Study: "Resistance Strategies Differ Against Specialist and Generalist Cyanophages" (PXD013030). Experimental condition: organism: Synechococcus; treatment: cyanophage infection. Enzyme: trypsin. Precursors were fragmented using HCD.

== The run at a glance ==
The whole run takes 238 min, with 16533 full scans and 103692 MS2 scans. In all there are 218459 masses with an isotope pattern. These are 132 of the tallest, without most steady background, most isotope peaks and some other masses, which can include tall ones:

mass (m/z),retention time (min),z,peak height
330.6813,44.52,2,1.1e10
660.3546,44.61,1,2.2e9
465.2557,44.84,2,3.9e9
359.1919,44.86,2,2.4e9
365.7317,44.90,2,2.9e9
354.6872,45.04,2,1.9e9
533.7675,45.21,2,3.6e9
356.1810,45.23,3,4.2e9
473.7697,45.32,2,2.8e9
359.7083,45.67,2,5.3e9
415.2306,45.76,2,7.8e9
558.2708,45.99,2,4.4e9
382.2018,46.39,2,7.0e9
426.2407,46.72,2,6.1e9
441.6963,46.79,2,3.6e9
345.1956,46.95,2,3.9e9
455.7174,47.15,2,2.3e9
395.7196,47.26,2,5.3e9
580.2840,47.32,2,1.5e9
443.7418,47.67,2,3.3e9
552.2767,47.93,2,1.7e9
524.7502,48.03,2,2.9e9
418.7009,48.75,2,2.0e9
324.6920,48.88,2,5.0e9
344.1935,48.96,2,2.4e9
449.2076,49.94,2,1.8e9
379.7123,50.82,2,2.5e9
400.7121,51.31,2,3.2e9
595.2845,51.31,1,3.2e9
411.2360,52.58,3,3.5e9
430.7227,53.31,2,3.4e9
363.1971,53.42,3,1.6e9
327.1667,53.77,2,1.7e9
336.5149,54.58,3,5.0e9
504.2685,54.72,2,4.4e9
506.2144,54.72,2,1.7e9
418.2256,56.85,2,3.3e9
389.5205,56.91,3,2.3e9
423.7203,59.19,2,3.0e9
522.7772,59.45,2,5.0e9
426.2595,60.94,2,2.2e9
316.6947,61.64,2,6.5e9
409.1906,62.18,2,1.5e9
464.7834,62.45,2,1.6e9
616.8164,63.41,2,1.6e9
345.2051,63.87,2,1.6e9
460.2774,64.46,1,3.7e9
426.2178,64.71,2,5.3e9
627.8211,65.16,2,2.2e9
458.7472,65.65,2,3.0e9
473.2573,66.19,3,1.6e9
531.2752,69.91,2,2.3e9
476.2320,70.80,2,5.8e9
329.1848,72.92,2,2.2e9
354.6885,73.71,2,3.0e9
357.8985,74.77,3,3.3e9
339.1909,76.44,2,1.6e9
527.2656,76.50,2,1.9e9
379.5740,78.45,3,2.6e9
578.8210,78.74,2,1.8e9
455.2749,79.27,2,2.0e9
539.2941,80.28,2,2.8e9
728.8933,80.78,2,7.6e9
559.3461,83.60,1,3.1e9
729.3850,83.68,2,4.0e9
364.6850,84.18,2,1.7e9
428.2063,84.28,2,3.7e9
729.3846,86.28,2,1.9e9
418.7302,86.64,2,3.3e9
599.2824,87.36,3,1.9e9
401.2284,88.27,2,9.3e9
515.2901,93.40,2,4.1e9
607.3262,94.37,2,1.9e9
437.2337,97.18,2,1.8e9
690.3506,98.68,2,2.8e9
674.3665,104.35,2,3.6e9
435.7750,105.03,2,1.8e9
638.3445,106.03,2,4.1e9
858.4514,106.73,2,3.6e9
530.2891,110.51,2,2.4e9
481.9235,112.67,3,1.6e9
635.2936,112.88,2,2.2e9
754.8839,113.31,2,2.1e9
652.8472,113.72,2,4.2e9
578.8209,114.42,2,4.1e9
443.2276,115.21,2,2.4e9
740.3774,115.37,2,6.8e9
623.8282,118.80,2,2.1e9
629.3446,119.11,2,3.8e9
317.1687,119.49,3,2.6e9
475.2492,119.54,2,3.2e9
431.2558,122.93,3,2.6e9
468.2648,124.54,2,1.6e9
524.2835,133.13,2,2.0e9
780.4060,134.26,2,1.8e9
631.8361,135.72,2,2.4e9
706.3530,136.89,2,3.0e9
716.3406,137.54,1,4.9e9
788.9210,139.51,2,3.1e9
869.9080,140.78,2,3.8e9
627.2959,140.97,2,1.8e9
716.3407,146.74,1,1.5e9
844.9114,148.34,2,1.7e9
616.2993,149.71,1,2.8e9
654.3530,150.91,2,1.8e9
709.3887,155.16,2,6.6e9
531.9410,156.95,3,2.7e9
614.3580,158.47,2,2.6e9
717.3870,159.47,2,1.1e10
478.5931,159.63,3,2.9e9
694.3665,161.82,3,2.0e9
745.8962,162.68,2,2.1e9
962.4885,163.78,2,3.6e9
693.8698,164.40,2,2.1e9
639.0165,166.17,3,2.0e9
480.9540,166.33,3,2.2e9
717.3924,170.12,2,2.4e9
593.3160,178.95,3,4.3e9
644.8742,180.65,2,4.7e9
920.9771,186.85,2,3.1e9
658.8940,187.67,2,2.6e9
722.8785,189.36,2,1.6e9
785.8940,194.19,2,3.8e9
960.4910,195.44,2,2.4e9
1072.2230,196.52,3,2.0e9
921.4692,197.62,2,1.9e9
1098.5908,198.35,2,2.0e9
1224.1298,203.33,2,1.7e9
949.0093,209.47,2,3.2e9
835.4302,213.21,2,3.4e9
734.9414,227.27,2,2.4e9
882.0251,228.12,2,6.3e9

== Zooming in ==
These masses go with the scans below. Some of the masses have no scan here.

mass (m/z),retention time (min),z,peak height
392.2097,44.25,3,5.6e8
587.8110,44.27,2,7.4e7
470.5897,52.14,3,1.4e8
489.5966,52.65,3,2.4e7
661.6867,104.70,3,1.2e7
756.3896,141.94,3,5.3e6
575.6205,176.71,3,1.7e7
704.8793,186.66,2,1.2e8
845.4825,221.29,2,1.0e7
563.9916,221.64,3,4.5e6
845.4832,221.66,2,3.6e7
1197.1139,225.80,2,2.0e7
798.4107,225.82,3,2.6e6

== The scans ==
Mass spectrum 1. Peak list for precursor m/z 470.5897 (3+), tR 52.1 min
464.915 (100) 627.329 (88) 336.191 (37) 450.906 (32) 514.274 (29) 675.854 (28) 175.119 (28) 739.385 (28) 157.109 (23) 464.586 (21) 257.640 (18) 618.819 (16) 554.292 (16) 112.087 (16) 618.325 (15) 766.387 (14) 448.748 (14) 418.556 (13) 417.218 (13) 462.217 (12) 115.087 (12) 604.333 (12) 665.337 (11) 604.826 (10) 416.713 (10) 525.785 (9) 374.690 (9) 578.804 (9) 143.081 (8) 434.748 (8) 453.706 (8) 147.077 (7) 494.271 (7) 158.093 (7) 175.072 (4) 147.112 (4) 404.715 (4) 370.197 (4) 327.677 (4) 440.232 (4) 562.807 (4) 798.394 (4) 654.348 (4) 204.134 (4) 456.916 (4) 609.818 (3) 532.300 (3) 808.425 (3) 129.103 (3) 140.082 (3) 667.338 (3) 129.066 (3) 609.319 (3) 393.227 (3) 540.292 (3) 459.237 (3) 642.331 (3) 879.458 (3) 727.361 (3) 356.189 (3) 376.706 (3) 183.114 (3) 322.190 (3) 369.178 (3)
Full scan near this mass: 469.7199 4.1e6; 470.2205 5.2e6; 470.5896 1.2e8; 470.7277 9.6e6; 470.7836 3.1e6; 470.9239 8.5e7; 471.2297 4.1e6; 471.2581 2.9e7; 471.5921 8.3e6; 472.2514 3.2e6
Sequence: RPGGFRPGAPGGQR (secure, 99%)
Peak annotations:
464.915 (100)[parent-17^3+] 627.329 (88)[y13^2+] 336.191 (37)[b6^2+] 450.906 (32)[?] 514.274 (29)[y5] 675.854 (28)[?] 175.119 (28)[y1] 739.385 (28)[y8] 157.109 (23)[y1-18] 464.586 (21)[parent-18^3+] 257.640 (18)[y5^2+] 618.819 (16)[y13-17^2+] 554.292 (16)[b12^2+] 112.087 (16)[immonium R-17] 618.325 (15)[b13^2+] 766.387 (14)[?] 448.748 (14)[b9^2+] 418.556 (13)[y13^3+] 417.218 (13)[y4] 462.217 (12)[?] 115.087 (12)[?] 604.333 (12)[?] 665.337 (11)[?] 604.826 (10)[?] 416.713 (10)[?] 525.785 (9)[b11^2+] 374.690 (9)[?] 578.804 (9)[y12^2+] 143.081 (8)[?] 434.748 (8)[?] 453.706 (8)[?] 147.077 (7)[?] 494.271 (7)[?] 158.093 (7)[y1-17] 175.072 (4)[?] 147.112 (4)[?] 404.715 (4)[b8-17^2+] 370.197 (4)[y8^2+] 327.677 (4)[b6-17^2+] 440.232 (4)[b9-17^2+] 562.807 (4)[?] 798.394 (4)[?] 654.348 (4)[b6-17] 204.134 (4)[?] 456.916 (4)[?] 609.818 (3)[b13-18^2+ isotope] 532.300 (3)[?] 808.425 (3)[b8-17] 129.103 (3)[?] 140.082 (3)[?] 667.338 (3)[?] 129.066 (3)[int. GA] 609.319 (3)[b13-18^2+] 393.227 (3)[?] 540.292 (3)[?] 459.237 (3)[?] 642.331 (3)[y7] 879.458 (3)[b9-17] 727.361 (3)[?] 356.189 (3)[?] 376.706 (3)[?] 183.114 (3)[?] 322.190 (3)[?] 369.178 (3)[?]

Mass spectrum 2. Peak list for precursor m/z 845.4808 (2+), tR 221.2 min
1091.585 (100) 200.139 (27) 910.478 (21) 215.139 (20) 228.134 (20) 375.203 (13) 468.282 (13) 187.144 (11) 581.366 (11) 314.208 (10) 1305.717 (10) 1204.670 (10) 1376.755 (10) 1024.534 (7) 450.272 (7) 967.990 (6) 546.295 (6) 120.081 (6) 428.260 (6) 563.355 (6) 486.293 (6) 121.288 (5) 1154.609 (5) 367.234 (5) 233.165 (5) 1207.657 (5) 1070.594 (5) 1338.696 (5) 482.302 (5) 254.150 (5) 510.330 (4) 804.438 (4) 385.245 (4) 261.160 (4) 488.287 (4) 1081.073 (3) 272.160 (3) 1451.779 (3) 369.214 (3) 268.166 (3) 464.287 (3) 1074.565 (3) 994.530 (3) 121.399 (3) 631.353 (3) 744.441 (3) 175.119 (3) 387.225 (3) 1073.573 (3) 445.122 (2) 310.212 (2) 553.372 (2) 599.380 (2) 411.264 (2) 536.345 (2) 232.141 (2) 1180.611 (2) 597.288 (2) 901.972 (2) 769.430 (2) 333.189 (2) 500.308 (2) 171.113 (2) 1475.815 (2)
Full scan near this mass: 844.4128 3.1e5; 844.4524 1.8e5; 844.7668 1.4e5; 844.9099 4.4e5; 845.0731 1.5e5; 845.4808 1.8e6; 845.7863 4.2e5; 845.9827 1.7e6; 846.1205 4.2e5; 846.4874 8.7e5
Sequence: TLVATLPSYLNALTGR (secure, 99%)
Peak annotations:
1091.585 (100)[y10] 200.139 (27)[int. LN-28] 910.478 (21)[?] 215.139 (20)[b2] 228.134 (20)[int. LN] 375.203 (13)[?] 468.282 (13)[b5-18] 187.144 (11)[a2] 581.366 (11)[b6-18] 314.208 (10)[b3] 1305.717 (10)[y12] 1204.670 (10)[y11] 1376.755 (10)[y13] 1024.534 (7)[?] 450.272 (7)[?] 967.990 (6)[?] 546.295 (6)[y10^2+] 120.081 (6)[?] 428.260 (6)[y4-18] 563.355 (6)[?] 486.293 (6)[b5] 121.288 (5)[?] 1154.609 (5)[?] 367.234 (5)[b4-18] 233.165 (5)[?] 1207.657 (5)[?] 1070.594 (5)[?] 1338.696 (5)[?] 482.302 (5)[?] 254.150 (5)[int. VAT-18] 510.330 (4)[?] 804.438 (4)[?] 385.245 (4)[b4] 261.160 (4)[?] 488.287 (4)[?] 1081.073 (3)[?] 272.160 (3)[int. VAT] 1451.779 (3)[?] 369.214 (3)[?] 268.166 (3)[?] 464.287 (3)[?] 1074.565 (3)[y10-17] 994.530 (3)[y9] 121.399 (3)[?] 631.353 (3)[y6] 744.441 (3)[y7] 175.119 (3)[y1] 387.225 (3)[?] 1073.573 (3)[y10-18] 445.122 (2)[?] 310.212 (2)[?] 553.372 (2)[?] 599.380 (2)[b6] 411.264 (2)[?] 536.345 (2)[?] 232.141 (2)[y2] 1180.611 (2)[?] 597.288 (2)[?] 901.972 (2)[?] 769.430 (2)[?] 333.189 (2)[y3] 500.308 (2)[?] 171.113 (2)[int. VA] 1475.815 (2)[y14]

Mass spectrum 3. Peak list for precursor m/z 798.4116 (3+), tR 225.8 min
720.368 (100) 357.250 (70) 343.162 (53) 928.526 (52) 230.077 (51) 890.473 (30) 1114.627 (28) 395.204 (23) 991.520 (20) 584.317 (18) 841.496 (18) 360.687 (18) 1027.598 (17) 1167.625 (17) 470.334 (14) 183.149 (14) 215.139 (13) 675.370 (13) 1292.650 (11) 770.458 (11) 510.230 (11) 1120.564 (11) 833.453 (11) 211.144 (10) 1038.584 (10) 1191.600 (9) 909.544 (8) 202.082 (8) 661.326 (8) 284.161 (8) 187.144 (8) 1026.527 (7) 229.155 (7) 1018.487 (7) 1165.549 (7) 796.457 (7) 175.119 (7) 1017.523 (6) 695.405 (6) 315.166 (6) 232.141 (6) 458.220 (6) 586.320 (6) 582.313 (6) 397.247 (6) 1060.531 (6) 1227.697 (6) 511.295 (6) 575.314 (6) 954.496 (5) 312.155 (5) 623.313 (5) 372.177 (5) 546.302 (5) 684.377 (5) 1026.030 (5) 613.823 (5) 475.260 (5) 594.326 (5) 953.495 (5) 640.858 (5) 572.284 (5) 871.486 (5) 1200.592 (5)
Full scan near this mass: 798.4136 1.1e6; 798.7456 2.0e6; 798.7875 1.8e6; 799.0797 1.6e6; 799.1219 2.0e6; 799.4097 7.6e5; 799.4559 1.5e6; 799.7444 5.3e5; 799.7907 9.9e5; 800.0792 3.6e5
Sequence: NDIPSVLNTFTAETGLPIDYGR (probable, 90%)
Peak annotations:
720.368 (100)[y6] 357.250 (70)[?] 343.162 (53)[b3] 928.526 (52)[?] 230.077 (51)[b2] 890.473 (30)[y8] 1114.627 (28)[?] 395.204 (23)[y3] 991.520 (20)[y9] 584.317 (18)[?] 841.496 (18)[?] 360.687 (18)[y6^2+] 1027.598 (17)[?] 1167.625 (17)[?] 470.334 (14)[?] 183.149 (14)[int. IP-28] 215.139 (13)[?] 675.370 (13)[?] 1292.650 (11)[y12] 770.458 (11)[?] 510.230 (11)[y4] 1120.564 (11)[y10] 833.453 (11)[y7] 211.144 (10)[int. IP] 1038.584 (10)[?] 1191.600 (9)[y11] 909.544 (8)[?] 202.082 (8)[a2] 661.326 (8)[?] 284.161 (8)[int. PSV] 187.144 (8)[?] 1026.527 (7)[y19^2+ isotope] 229.155 (7)[?] 1018.487 (7)[?] 1165.549 (7)[?] 796.457 (7)[?] 175.119 (7)[y1] 1017.523 (6)[?] 695.405 (6)[?] 315.166 (6)[a3] 232.141 (6)[y2] 458.220 (6)[?] 586.320 (6)[?] 582.313 (6)[?] 397.247 (6)[int. IPSV] 1060.531 (6)[?] 1227.697 (6)[?] 511.295 (6)[?] 575.314 (6)[?] 954.496 (5)[b9] 312.155 (5)[?] 623.313 (5)[y5] 372.177 (5)[?] 546.302 (5)[?] 684.377 (5)[?] 1026.030 (5)[y19^2+] 613.823 (5)[?] 475.260 (5)[?] 594.326 (5)[?] 953.495 (5)[?] 640.858 (5)[?] 572.284 (5)[?] 871.486 (5)[?] 1200.592 (5)[?]
Likely also present: LTDQKPLLEELSVSANWLPLK (3+), giving b2 215.139, y3 357.250, y4 470.334, b5 586.320, y6 770.458, b7 796.457, y7 841.496, b8 909.544, y8 928.526, y9 1027.598, b9 1038.584, y10 1114.627, b10 1167.625

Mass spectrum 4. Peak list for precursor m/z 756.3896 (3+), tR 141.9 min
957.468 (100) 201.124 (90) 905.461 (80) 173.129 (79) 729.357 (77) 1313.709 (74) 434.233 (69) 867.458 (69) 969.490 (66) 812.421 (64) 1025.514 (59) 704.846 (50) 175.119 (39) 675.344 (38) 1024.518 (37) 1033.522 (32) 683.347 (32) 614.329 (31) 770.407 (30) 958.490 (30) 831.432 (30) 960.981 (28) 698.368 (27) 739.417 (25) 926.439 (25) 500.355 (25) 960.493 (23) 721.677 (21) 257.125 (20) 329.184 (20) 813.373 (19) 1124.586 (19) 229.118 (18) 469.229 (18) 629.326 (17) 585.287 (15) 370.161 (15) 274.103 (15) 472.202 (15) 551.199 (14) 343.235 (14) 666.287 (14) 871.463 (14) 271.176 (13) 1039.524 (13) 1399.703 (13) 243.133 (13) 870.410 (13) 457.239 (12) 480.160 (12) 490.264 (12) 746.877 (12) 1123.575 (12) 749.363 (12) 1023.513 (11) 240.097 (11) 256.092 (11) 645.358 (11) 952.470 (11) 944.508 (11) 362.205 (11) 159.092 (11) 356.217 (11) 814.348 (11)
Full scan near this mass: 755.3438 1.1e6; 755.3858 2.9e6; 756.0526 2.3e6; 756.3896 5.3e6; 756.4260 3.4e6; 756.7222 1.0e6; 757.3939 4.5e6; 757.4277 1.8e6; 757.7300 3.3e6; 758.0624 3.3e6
Sequence: SLQQWLDRPSSTPPESNPVK with an M+1 precursor (probable, 90%)
Peak annotations:
957.468 (100)[?] 201.124 (90)[b2] 905.461 (80)[y16^2+] 173.129 (79)[a2] 729.357 (77)[?] 1313.709 (74)[?] 434.233 (69)[y8^2+] 867.458 (69)[y8] 969.490 (66)[y17^2+] 812.421 (64)[y15^2+] 1025.514 (59)[?] 704.846 (50)[?] 175.119 (39)[?] 675.344 (38)[?] 1024.518 (37)[y18-18^2+] 1033.522 (32)[y18^2+] 683.347 (32)[?] 614.329 (31)[?] 770.407 (30)[y7] 958.490 (30)[?] 831.432 (30)[?] 960.981 (28)[y17-17^2+] 698.368 (27)[y13^2+] 739.417 (25)[?] 926.439 (25)[?] 500.355 (25)[?] 960.493 (23)[y17-18^2+] 721.677 (21)[?] 257.125 (20)[int. QQ] 329.184 (20)[b3] 813.373 (19)[?] 1124.586 (19)[b9] 229.118 (18)[int. LD] 469.229 (18)[?] 629.326 (17)[?] 585.287 (15)[?] 370.161 (15)[?] 274.103 (15)[?] 472.202 (15)[?] 551.199 (14)[?] 343.235 (14)[y3] 666.287 (14)[?] 871.463 (14)[?] 271.176 (13)[?] 1039.524 (13)[?] 1399.703 (13)[b12] 243.133 (13)[?] 870.410 (13)[?] 457.239 (12)[b4] 480.160 (12)[?] 490.264 (12)[?] 746.877 (12)[y14-18^2+] 1123.575 (12)[?] 749.363 (12)[?] 1023.513 (11)[?] 240.097 (11)[?] 256.092 (11)[?] 645.358 (11)[?] 952.470 (11)[?] 944.508 (11)[?] 362.205 (11)[?] 159.092 (11)[immonium W] 356.217 (11)[?] 814.348 (11)[?]

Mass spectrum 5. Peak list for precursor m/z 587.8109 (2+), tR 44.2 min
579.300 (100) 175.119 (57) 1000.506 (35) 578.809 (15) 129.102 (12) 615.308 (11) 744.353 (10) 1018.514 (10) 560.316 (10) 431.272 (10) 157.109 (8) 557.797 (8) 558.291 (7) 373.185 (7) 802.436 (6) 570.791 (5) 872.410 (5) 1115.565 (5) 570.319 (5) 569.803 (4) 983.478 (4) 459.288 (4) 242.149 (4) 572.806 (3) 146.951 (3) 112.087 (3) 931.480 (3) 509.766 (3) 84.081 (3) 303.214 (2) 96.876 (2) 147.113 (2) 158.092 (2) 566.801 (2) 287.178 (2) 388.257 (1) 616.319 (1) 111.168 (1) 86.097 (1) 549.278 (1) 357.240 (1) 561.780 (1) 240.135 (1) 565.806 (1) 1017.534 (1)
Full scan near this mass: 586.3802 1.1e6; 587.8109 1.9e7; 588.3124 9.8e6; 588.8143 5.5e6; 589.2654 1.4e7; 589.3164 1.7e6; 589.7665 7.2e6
Sequence: RSELEEQKR (secure, 99%)
Peak annotations:
579.300 (100)[parent-17^2+] 175.119 (57)[y1] 1000.506 (35)[b8] 578.809 (15)[parent-18^2+] 129.102 (12)[?] 615.308 (11)[b5] 744.353 (10)[b6] 1018.514 (10)[y8] 560.316 (10)[y4] 431.272 (10)[y3] 157.109 (8)[y1-18] 557.797 (8)[?] 558.291 (7)[?] 373.185 (7)[b3] 802.436 (6)[y6] 570.791 (5)[?] 872.410 (5)[b7] 1115.565 (5)[?] 570.319 (5)[?] 569.803 (4)[?] 983.478 (4)[b8-17] 459.288 (4)[?] 242.149 (4)[?] 572.806 (3)[?] 146.951 (3)[?] 112.087 (3)[immonium R-17] 931.480 (3)[y7] 509.766 (3)[y8^2+] 84.081 (3)[immonium K-17] 303.214 (2)[y2] 96.876 (2)[?] 147.113 (2)[?] 158.092 (2)[y1-17] 566.801 (2)[?] 287.178 (2)[?] 388.257 (1)[?] 616.319 (1)[?] 111.168 (1)[?] 86.097 (1)[immonium L/I] 549.278 (1)[?] 357.240 (1)[?] 561.780 (1)[?] 240.135 (1)[?] 565.806 (1)[?] 1017.534 (1)[?]

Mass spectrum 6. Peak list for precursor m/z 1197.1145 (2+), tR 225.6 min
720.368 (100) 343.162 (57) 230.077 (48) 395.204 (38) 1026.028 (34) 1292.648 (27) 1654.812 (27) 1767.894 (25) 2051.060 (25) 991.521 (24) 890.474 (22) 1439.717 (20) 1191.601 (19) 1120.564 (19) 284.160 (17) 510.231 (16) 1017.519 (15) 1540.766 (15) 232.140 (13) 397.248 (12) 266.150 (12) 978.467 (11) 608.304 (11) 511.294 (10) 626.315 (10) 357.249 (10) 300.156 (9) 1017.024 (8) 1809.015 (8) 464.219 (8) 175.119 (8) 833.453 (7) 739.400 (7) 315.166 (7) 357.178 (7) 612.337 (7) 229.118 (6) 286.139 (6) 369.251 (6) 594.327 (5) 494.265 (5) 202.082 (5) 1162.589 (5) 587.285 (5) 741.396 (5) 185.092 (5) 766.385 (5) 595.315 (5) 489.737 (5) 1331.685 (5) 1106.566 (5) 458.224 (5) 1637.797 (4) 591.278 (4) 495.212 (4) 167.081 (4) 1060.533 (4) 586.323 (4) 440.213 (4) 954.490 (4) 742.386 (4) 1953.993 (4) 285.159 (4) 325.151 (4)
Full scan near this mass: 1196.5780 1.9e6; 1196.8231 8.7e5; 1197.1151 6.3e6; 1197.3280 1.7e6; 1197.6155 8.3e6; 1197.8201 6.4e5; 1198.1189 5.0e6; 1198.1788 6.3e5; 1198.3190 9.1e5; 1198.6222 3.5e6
Same neutral mass as scan 3, in a different charge state and at about the same time. The peaks in common include scan 3's y6, y7, y8, y9, y10, y11, y12 and y19^2+.
Sequence: NDIPSVLNTFTAETGLPIDYGR (probable, 90%)
Peak annotations:
720.368 (100)[y6] 343.162 (57)[b3] 230.077 (48)[b2] 395.204 (38)[y3] 1026.028 (34)[y19^2+] 1292.648 (27)[y12] 1654.812 (27)[y15] 1767.894 (25)[y16] 2051.060 (25)[y19] 991.521 (24)[y9] 890.474 (22)[y8] 1439.717 (20)[y13] 1191.601 (19)[y11] 1120.564 (19)[y10] 284.160 (17)[int. PSV] 510.231 (16)[y4] 1017.519 (15)[y19-17^2+] 1540.766 (15)[y14] 232.140 (13)[y2] 397.248 (12)[int. IPSV] 266.150 (12)[int. PSV-18] 978.467 (11)[?] 608.304 (11)[b6-18] 511.294 (10)[?] 626.315 (10)[b6] 357.249 (10)[?] 300.156 (9)[?] 1017.024 (8)[y19-18^2+] 1809.015 (8)[?] 464.219 (8)[?] 175.119 (8)[y1] 833.453 (7)[y7] 739.400 (7)[b7] 315.166 (7)[a3] 357.178 (7)[?] 612.337 (7)[int. PSVLNT] 229.118 (6)[int. DI] 286.139 (6)[?] 369.251 (6)[?] 594.327 (5)[?] 494.265 (5)[?] 202.082 (5)[a2] 1162.589 (5)[?] 587.285 (5)[?] 741.396 (5)[?] 185.092 (5)[int. PS] 766.385 (5)[?] 595.315 (5)[?] 489.737 (5)[?] 1331.685 (5)[?] 1106.566 (5)[?] 458.224 (5)[?] 1637.797 (4)[?] 591.278 (4)[?] 495.212 (4)[?] 167.081 (4)[int. PS-18] 1060.533 (4)[?] 586.323 (4)[?] 440.213 (4)[b4] 954.490 (4)[b9] 742.386 (4)[?] 1953.993 (4)[y18] 285.159 (4)[?] 325.151 (4)[b3-18]

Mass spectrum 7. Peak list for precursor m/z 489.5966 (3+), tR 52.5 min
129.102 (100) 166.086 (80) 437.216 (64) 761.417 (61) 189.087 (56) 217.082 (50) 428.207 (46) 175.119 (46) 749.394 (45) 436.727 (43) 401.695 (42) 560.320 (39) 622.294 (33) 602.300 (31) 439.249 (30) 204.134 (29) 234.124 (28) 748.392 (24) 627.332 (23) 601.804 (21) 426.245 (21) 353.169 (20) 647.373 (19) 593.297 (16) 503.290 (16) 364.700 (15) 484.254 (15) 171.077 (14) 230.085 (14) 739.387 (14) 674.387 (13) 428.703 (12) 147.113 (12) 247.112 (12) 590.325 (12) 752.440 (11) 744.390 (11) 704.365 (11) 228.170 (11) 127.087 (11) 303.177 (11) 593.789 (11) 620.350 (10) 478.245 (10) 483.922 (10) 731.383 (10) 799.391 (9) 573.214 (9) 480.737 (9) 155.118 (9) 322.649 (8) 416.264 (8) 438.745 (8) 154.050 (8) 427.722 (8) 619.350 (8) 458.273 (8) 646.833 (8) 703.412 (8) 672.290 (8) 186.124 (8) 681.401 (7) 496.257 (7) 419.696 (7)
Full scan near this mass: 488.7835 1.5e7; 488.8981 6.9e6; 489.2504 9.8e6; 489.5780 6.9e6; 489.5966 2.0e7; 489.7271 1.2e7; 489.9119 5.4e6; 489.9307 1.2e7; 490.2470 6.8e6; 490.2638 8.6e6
Sequence: (cam)-RPGGFRPGAPGGQR (outside chance, 35%)
Peak annotations:
129.102 (100)[?] 166.086 (80)[?] 437.216 (64)[?] 761.417 (61)[?] 189.087 (56)[?] 217.082 (50)[?] 428.207 (46)[?] 175.119 (46)[y1] 749.394 (45)[?] 436.727 (43)[?] 401.695 (42)[?] 560.320 (39)[?] 622.294 (33)[?] 602.300 (31)[?] 439.249 (30)[?] 204.134 (29)[?] 234.124 (28)[?] 748.392 (24)[?] 627.332 (23)[y13^2+] 601.804 (21)[?] 426.245 (21)[?] 353.169 (20)[?] 647.373 (19)[?] 593.297 (16)[?] 503.290 (16)[?] 364.700 (15)[b6^2+] 484.254 (15)[parent-17^3+ isotope] 171.077 (14)[?] 230.085 (14)[?] 739.387 (14)[y8] 674.387 (13)[?] 428.703 (12)[?] 147.113 (12)[?] 247.112 (12)[?] 590.325 (12)[?] 752.440 (11)[?] 744.390 (11)[?] 704.365 (11)[?] 228.170 (11)[?] 127.087 (11)[?] 303.177 (11)[y2] 593.789 (11)[?] 620.350 (10)[?] 478.245 (10)[?] 483.922 (10)[parent-17^3+] 731.383 (10)[?] 799.391 (9)[?] 573.214 (9)[?] 480.737 (9)[?] 155.118 (9)[?] 322.649 (8)[?] 416.264 (8)[?] 438.745 (8)[?] 154.050 (8)[?] 427.722 (8)[?] 619.350 (8)[?] 458.273 (8)[?] 646.833 (8)[b13^2+] 703.412 (8)[?] 672.290 (8)[?] 186.124 (8)[?] 681.401 (7)[?] 496.257 (7)[?] 419.696 (7)[?]

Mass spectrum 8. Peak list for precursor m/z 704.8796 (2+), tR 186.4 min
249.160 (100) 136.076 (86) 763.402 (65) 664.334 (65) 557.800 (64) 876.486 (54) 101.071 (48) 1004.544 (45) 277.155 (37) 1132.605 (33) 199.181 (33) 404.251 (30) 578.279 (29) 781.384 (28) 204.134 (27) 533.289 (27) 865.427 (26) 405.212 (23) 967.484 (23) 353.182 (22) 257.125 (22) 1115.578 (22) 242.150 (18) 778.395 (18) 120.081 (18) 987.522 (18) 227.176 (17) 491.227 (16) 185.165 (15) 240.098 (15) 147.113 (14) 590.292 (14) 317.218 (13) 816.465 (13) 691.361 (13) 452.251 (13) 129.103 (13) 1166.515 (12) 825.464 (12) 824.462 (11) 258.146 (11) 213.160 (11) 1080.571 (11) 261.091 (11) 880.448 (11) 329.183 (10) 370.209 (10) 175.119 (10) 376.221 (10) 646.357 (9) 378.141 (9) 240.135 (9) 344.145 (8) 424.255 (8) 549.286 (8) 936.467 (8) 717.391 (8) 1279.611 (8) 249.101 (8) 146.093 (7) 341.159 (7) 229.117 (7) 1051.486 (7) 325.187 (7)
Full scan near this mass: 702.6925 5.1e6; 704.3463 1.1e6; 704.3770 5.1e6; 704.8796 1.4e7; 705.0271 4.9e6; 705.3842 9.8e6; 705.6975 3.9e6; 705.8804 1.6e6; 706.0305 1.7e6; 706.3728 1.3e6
Sequence: YLQQLVMESLGK (secure, 99%)
Peak annotations:
249.160 (100)[a2] 136.076 (86)[immonium Y] 763.402 (65)[y7] 664.334 (65)[y6] 557.800 (64)[y10-18^2+] 876.486 (54)[y8] 101.071 (48)[immonium Q] 1004.544 (45)[y9] 277.155 (37)[b2] 1132.605 (33)[y10] 199.181 (33)[?] 404.251 (30)[y4] 578.279 (29)[?] 781.384 (28)[?] 204.134 (27)[y2] 533.289 (27)[y5] 865.427 (26)[?] 405.212 (23)[b3] 967.484 (23)[?] 353.182 (22)[?] 257.125 (22)[int. QQ] 1115.578 (22)[y10-17] 242.150 (18)[int. LQ] 778.395 (18)[?] 120.081 (18)[?] 987.522 (18)[y9-17] 227.176 (17)[?] 491.227 (16)[?] 185.165 (15)[int. LV-28] 240.098 (15)[?] 147.113 (14)[y1] 590.292 (14)[?] 317.218 (13)[y3] 816.465 (13)[?] 691.361 (13)[?] 452.251 (13)[?] 129.103 (13)[y1-18] 1166.515 (12)[?] 825.464 (12)[?] 824.462 (11)[?] 258.146 (11)[int. SLG] 213.160 (11)[int. LV] 1080.571 (11)[?] 261.091 (11)[int. ME] 880.448 (11)[?] 329.183 (10)[?] 370.209 (10)[int. LQQ] 175.119 (10)[?] 376.221 (10)[?] 646.357 (9)[b5] 378.141 (9)[?] 240.135 (9)[int. SLG-18] 344.145 (8)[?] 424.255 (8)[?] 549.286 (8)[?] 936.467 (8)[?] 717.391 (8)[?] 1279.611 (8)[?] 249.101 (8)[?] 146.093 (7)[?] 341.159 (7)[?] 229.117 (7)[?] 1051.486 (7)[?] 325.187 (7)[?]

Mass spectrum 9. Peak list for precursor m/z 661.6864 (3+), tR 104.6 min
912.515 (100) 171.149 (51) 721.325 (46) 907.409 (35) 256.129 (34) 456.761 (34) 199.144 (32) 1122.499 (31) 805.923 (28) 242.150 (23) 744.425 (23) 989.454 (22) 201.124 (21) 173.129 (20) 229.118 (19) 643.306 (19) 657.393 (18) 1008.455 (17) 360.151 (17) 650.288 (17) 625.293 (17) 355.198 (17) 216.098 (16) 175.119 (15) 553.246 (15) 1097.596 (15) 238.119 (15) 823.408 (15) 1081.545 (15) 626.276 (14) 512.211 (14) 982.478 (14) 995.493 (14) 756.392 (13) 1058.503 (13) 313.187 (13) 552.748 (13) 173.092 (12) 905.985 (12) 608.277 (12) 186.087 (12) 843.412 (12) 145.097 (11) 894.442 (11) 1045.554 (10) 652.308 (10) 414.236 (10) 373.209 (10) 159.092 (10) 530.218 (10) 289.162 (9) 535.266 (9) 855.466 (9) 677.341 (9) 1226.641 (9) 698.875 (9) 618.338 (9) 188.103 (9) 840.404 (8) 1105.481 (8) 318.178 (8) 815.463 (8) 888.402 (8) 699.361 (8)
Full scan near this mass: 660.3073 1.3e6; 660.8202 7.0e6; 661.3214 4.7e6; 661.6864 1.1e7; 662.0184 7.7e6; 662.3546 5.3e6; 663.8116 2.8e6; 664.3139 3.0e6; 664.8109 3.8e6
Sequence: ATTVVDGLEGQPASPEK(cam)VK (uncertain, 50%) / ATTVVDGLEGQPASPE(cam)KVK (outside chance, 15%) / ATTVVDGLEGQPASPEKVK(cam) (outside chance, 10%)
The doubt is over which residue is modified.
Peak annotations (top candidate):
912.515 (100)[y8] 171.149 (51)[?] 721.325 (46)[?] 907.409 (35)[?] 256.129 (34)[b3-18] 456.761 (34)[y8^2+] 199.144 (32)[?] 1122.499 (31)[?] 805.923 (28)[y15^2+] 242.150 (23)[?] 744.425 (23)[y6] 989.454 (22)[?] 201.124 (21)[?] 173.129 (20)[?] 229.118 (19)[?] 643.306 (19)[?] 657.393 (18)[y5] 1008.455 (17)[?] 360.151 (17)[?] 650.288 (17)[?] 625.293 (17)[?] 355.198 (17)[b4-18] 216.098 (16)[?] 175.119 (15)[?] 553.246 (15)[?] 1097.596 (15)[y10] 238.119 (15)[?] 823.408 (15)[?] 1081.545 (15)[?] 626.276 (14)[?] 512.211 (14)[?] 982.478 (14)[?] 995.493 (14)[?] 756.392 (13)[y14^2+] 1058.503 (13)[?] 313.187 (13)[?] 552.748 (13)[?] 173.092 (12)[b2] 905.985 (12)[y17^2+] 608.277 (12)[?] 186.087 (12)[?] 843.412 (12)[?] 145.097 (11)[a2] 894.442 (11)[?] 1045.554 (10)[?] 652.308 (10)[?] 414.236 (10)[int. EK(cam)V] 373.209 (10)[b4] 159.092 (10)[?] 530.218 (10)[?] 289.162 (9)[?] 535.266 (9)[?] 855.466 (9)[y16^2+] 677.341 (9)[?] 1226.641 (9)[y11] 698.875 (9)[y13^2+] 618.338 (9)[?] 188.103 (9)[?] 840.404 (8)[?] 1105.481 (8)[?] 318.178 (8)[?] 815.463 (8)[y7] 888.402 (8)[?] 699.361 (8)[?]

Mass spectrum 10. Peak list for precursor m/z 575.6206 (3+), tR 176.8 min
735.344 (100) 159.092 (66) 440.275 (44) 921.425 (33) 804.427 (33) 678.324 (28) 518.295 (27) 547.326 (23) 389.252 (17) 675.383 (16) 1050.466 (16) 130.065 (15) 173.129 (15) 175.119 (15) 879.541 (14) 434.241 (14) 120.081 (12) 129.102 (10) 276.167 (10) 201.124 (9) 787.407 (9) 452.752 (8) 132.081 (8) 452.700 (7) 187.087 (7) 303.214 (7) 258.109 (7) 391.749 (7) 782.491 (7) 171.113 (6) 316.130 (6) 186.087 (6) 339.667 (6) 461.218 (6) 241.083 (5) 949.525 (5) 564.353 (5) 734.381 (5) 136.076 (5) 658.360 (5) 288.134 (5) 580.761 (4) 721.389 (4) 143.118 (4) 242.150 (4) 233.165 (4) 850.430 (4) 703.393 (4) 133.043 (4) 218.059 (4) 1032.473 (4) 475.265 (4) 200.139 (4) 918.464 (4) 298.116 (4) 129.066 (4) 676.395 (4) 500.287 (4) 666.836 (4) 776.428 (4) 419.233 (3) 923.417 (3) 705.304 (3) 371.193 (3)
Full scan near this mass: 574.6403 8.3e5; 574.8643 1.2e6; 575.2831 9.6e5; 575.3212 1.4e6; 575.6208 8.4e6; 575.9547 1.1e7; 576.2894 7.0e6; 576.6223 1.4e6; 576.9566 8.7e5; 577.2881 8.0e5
Sequence: KASFLQEWGC(cam)ELTR (secure, 99%)
Peak annotations:
735.344 (100)[y6] 159.092 (66)[immonium W] 440.275 (44)[?] 921.425 (33)[y7] 804.427 (33)[b7] 678.324 (28)[y5] 518.295 (27)[y4] 547.326 (23)[b5] 389.252 (17)[y3] 675.383 (16)[b6] 1050.466 (16)[y8] 130.065 (15)[?] 173.129 (15)[?] 175.119 (15)[y1] 879.541 (14)[?] 434.241 (14)[b4] 120.081 (12)[immonium F] 129.102 (10)[?] 276.167 (10)[y2] 201.124 (9)[?] 787.407 (9)[b7-17] 452.752 (8)[?] 132.081 (8)[?] 452.700 (7)[y7-17^2+] 187.087 (7)[?] 303.214 (7)[?] 258.109 (7)[int. QE] 391.749 (7)[?] 782.491 (7)[?] 171.113 (6)[?] 316.130 (6)[int. EW] 186.087 (6)[?] 339.667 (6)[y5^2+] 461.218 (6)[y7^2+] 241.083 (5)[?] 949.525 (5)[?] 564.353 (5)[?] 734.381 (5)[?] 136.076 (5)[?] 658.360 (5)[b6-17] 288.134 (5)[int. EW-28] 580.761 (4)[y9-18^2+] 721.389 (4)[?] 143.118 (4)[?] 242.150 (4)[int. LQ] 233.165 (4)[?] 850.430 (4)[?] 703.393 (4)[?] 133.043 (4)[immonium C(cam)] 218.059 (4)[int. GC(cam)] 1032.473 (4)[?] 475.265 (4)[?] 200.139 (4)[b2] 918.464 (4)[?] 298.116 (4)[?] 129.066 (4)[?] 676.395 (4)[?] 500.287 (4)[y4-18] 666.836 (4)[?] 776.428 (4)[a7] 419.233 (3)[int. ASFL] 923.417 (3)[?] 705.304 (3)[?] 371.193 (3)[int. LQE]

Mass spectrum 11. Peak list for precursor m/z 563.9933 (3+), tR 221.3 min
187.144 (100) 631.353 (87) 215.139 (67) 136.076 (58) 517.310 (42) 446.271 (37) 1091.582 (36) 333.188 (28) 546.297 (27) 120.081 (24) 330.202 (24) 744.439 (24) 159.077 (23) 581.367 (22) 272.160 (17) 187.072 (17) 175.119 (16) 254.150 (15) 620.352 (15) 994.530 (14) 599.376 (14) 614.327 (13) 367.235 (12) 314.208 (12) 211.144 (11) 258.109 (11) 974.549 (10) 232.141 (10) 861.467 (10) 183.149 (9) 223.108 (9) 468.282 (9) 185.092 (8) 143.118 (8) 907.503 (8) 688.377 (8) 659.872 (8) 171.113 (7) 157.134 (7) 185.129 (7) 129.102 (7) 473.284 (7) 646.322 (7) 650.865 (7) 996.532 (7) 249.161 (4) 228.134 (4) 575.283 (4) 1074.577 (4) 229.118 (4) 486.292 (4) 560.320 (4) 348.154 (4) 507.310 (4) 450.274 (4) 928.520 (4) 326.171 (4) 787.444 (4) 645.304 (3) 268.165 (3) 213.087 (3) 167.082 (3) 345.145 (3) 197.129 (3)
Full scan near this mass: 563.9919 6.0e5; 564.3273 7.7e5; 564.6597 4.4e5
Same neutral mass as scan 2, in a different charge state and at about the same time. Recurring here: scan 2's y1, y2, y3, y6, y7, y9, y10 and y10^2+.
Sequence: TLVATLPSYLNALTGR (probable, 90%)
Peak annotations:
187.144 (100)[a2] 631.353 (87)[y6] 215.139 (67)[b2] 136.076 (58)[immonium Y] 517.310 (42)[y5] 446.271 (37)[y4] 1091.582 (36)[y10] 333.188 (28)[y3] 546.297 (27)[y10^2+] 120.081 (24)[?] 330.202 (24)[?] 744.439 (24)[y7] 159.077 (23)[int. TG] 581.367 (22)[b6-18] 272.160 (17)[int. VAT] 187.072 (17)[?] 175.119 (16)[y1] 254.150 (15)[int. VAT-18] 620.352 (15)[?] 994.530 (14)[y9] 599.376 (14)[b6] 614.327 (13)[y6-17] 367.235 (12)[b4-18] 314.208 (12)[b3] 211.144 (11)[int. LP] 258.109 (11)[?] 974.549 (10)[?] 232.141 (10)[y2] 861.467 (10)[?] 183.149 (9)[int. LP-28] 223.108 (9)[?] 468.282 (9)[b5-18] 185.092 (8)[int. PS] 143.118 (8)[int. VA-28] 907.503 (8)[y8] 688.377 (8)[?] 659.872 (8)[?] 171.113 (7)[int. VA] 157.134 (7)[int. AL-28] 185.129 (7)[int. AL] 129.102 (7)[?] 473.284 (7)[?] 646.322 (7)[int. PSYLNA] 650.865 (7)[?] 996.532 (7)[?] 249.161 (4)[?] 228.134 (4)[int. LN] 575.283 (4)[int. PSYLN] 1074.577 (4)[?] 229.118 (4)[?] 486.292 (4)[b5] 560.320 (4)[?] 348.154 (4)[int. PSY] 507.310 (4)[?] 450.274 (4)[?] 928.520 (4)[b9-18] 326.171 (4)[?] 787.444 (4)[?] 645.304 (3)[?] 268.165 (3)[?] 213.087 (3)[?] 167.082 (3)[int. PS-18] 345.145 (3)[?] 197.129 (3)[b2-18]

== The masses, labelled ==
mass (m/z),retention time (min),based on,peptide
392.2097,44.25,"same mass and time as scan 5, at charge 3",RSELEEQKR
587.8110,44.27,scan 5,RSELEEQKR
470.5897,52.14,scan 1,RPGGFRPGAPGGQR
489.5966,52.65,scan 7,(cam)-RPGGFRPGAPGGQR (only a guess)
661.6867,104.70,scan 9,ATTVVDGLEGQPASPEK(cam)VK (uncertain)
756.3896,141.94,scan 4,SLQQWLDRPSSTPPESNPVK with an M+1 precursor
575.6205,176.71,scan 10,KASFLQEWGC(cam)ELTR
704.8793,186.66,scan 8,YLQQLVMESLGK
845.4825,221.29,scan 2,TLVATLPSYLNALTGR
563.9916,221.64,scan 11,TLVATLPSYLNALTGR
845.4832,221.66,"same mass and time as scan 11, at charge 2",TLVATLPSYLNALTGR
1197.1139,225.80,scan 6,NDIPSVLNTFTAETGLPIDYGR
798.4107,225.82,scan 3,NDIPSVLNTFTAETGLPIDYGR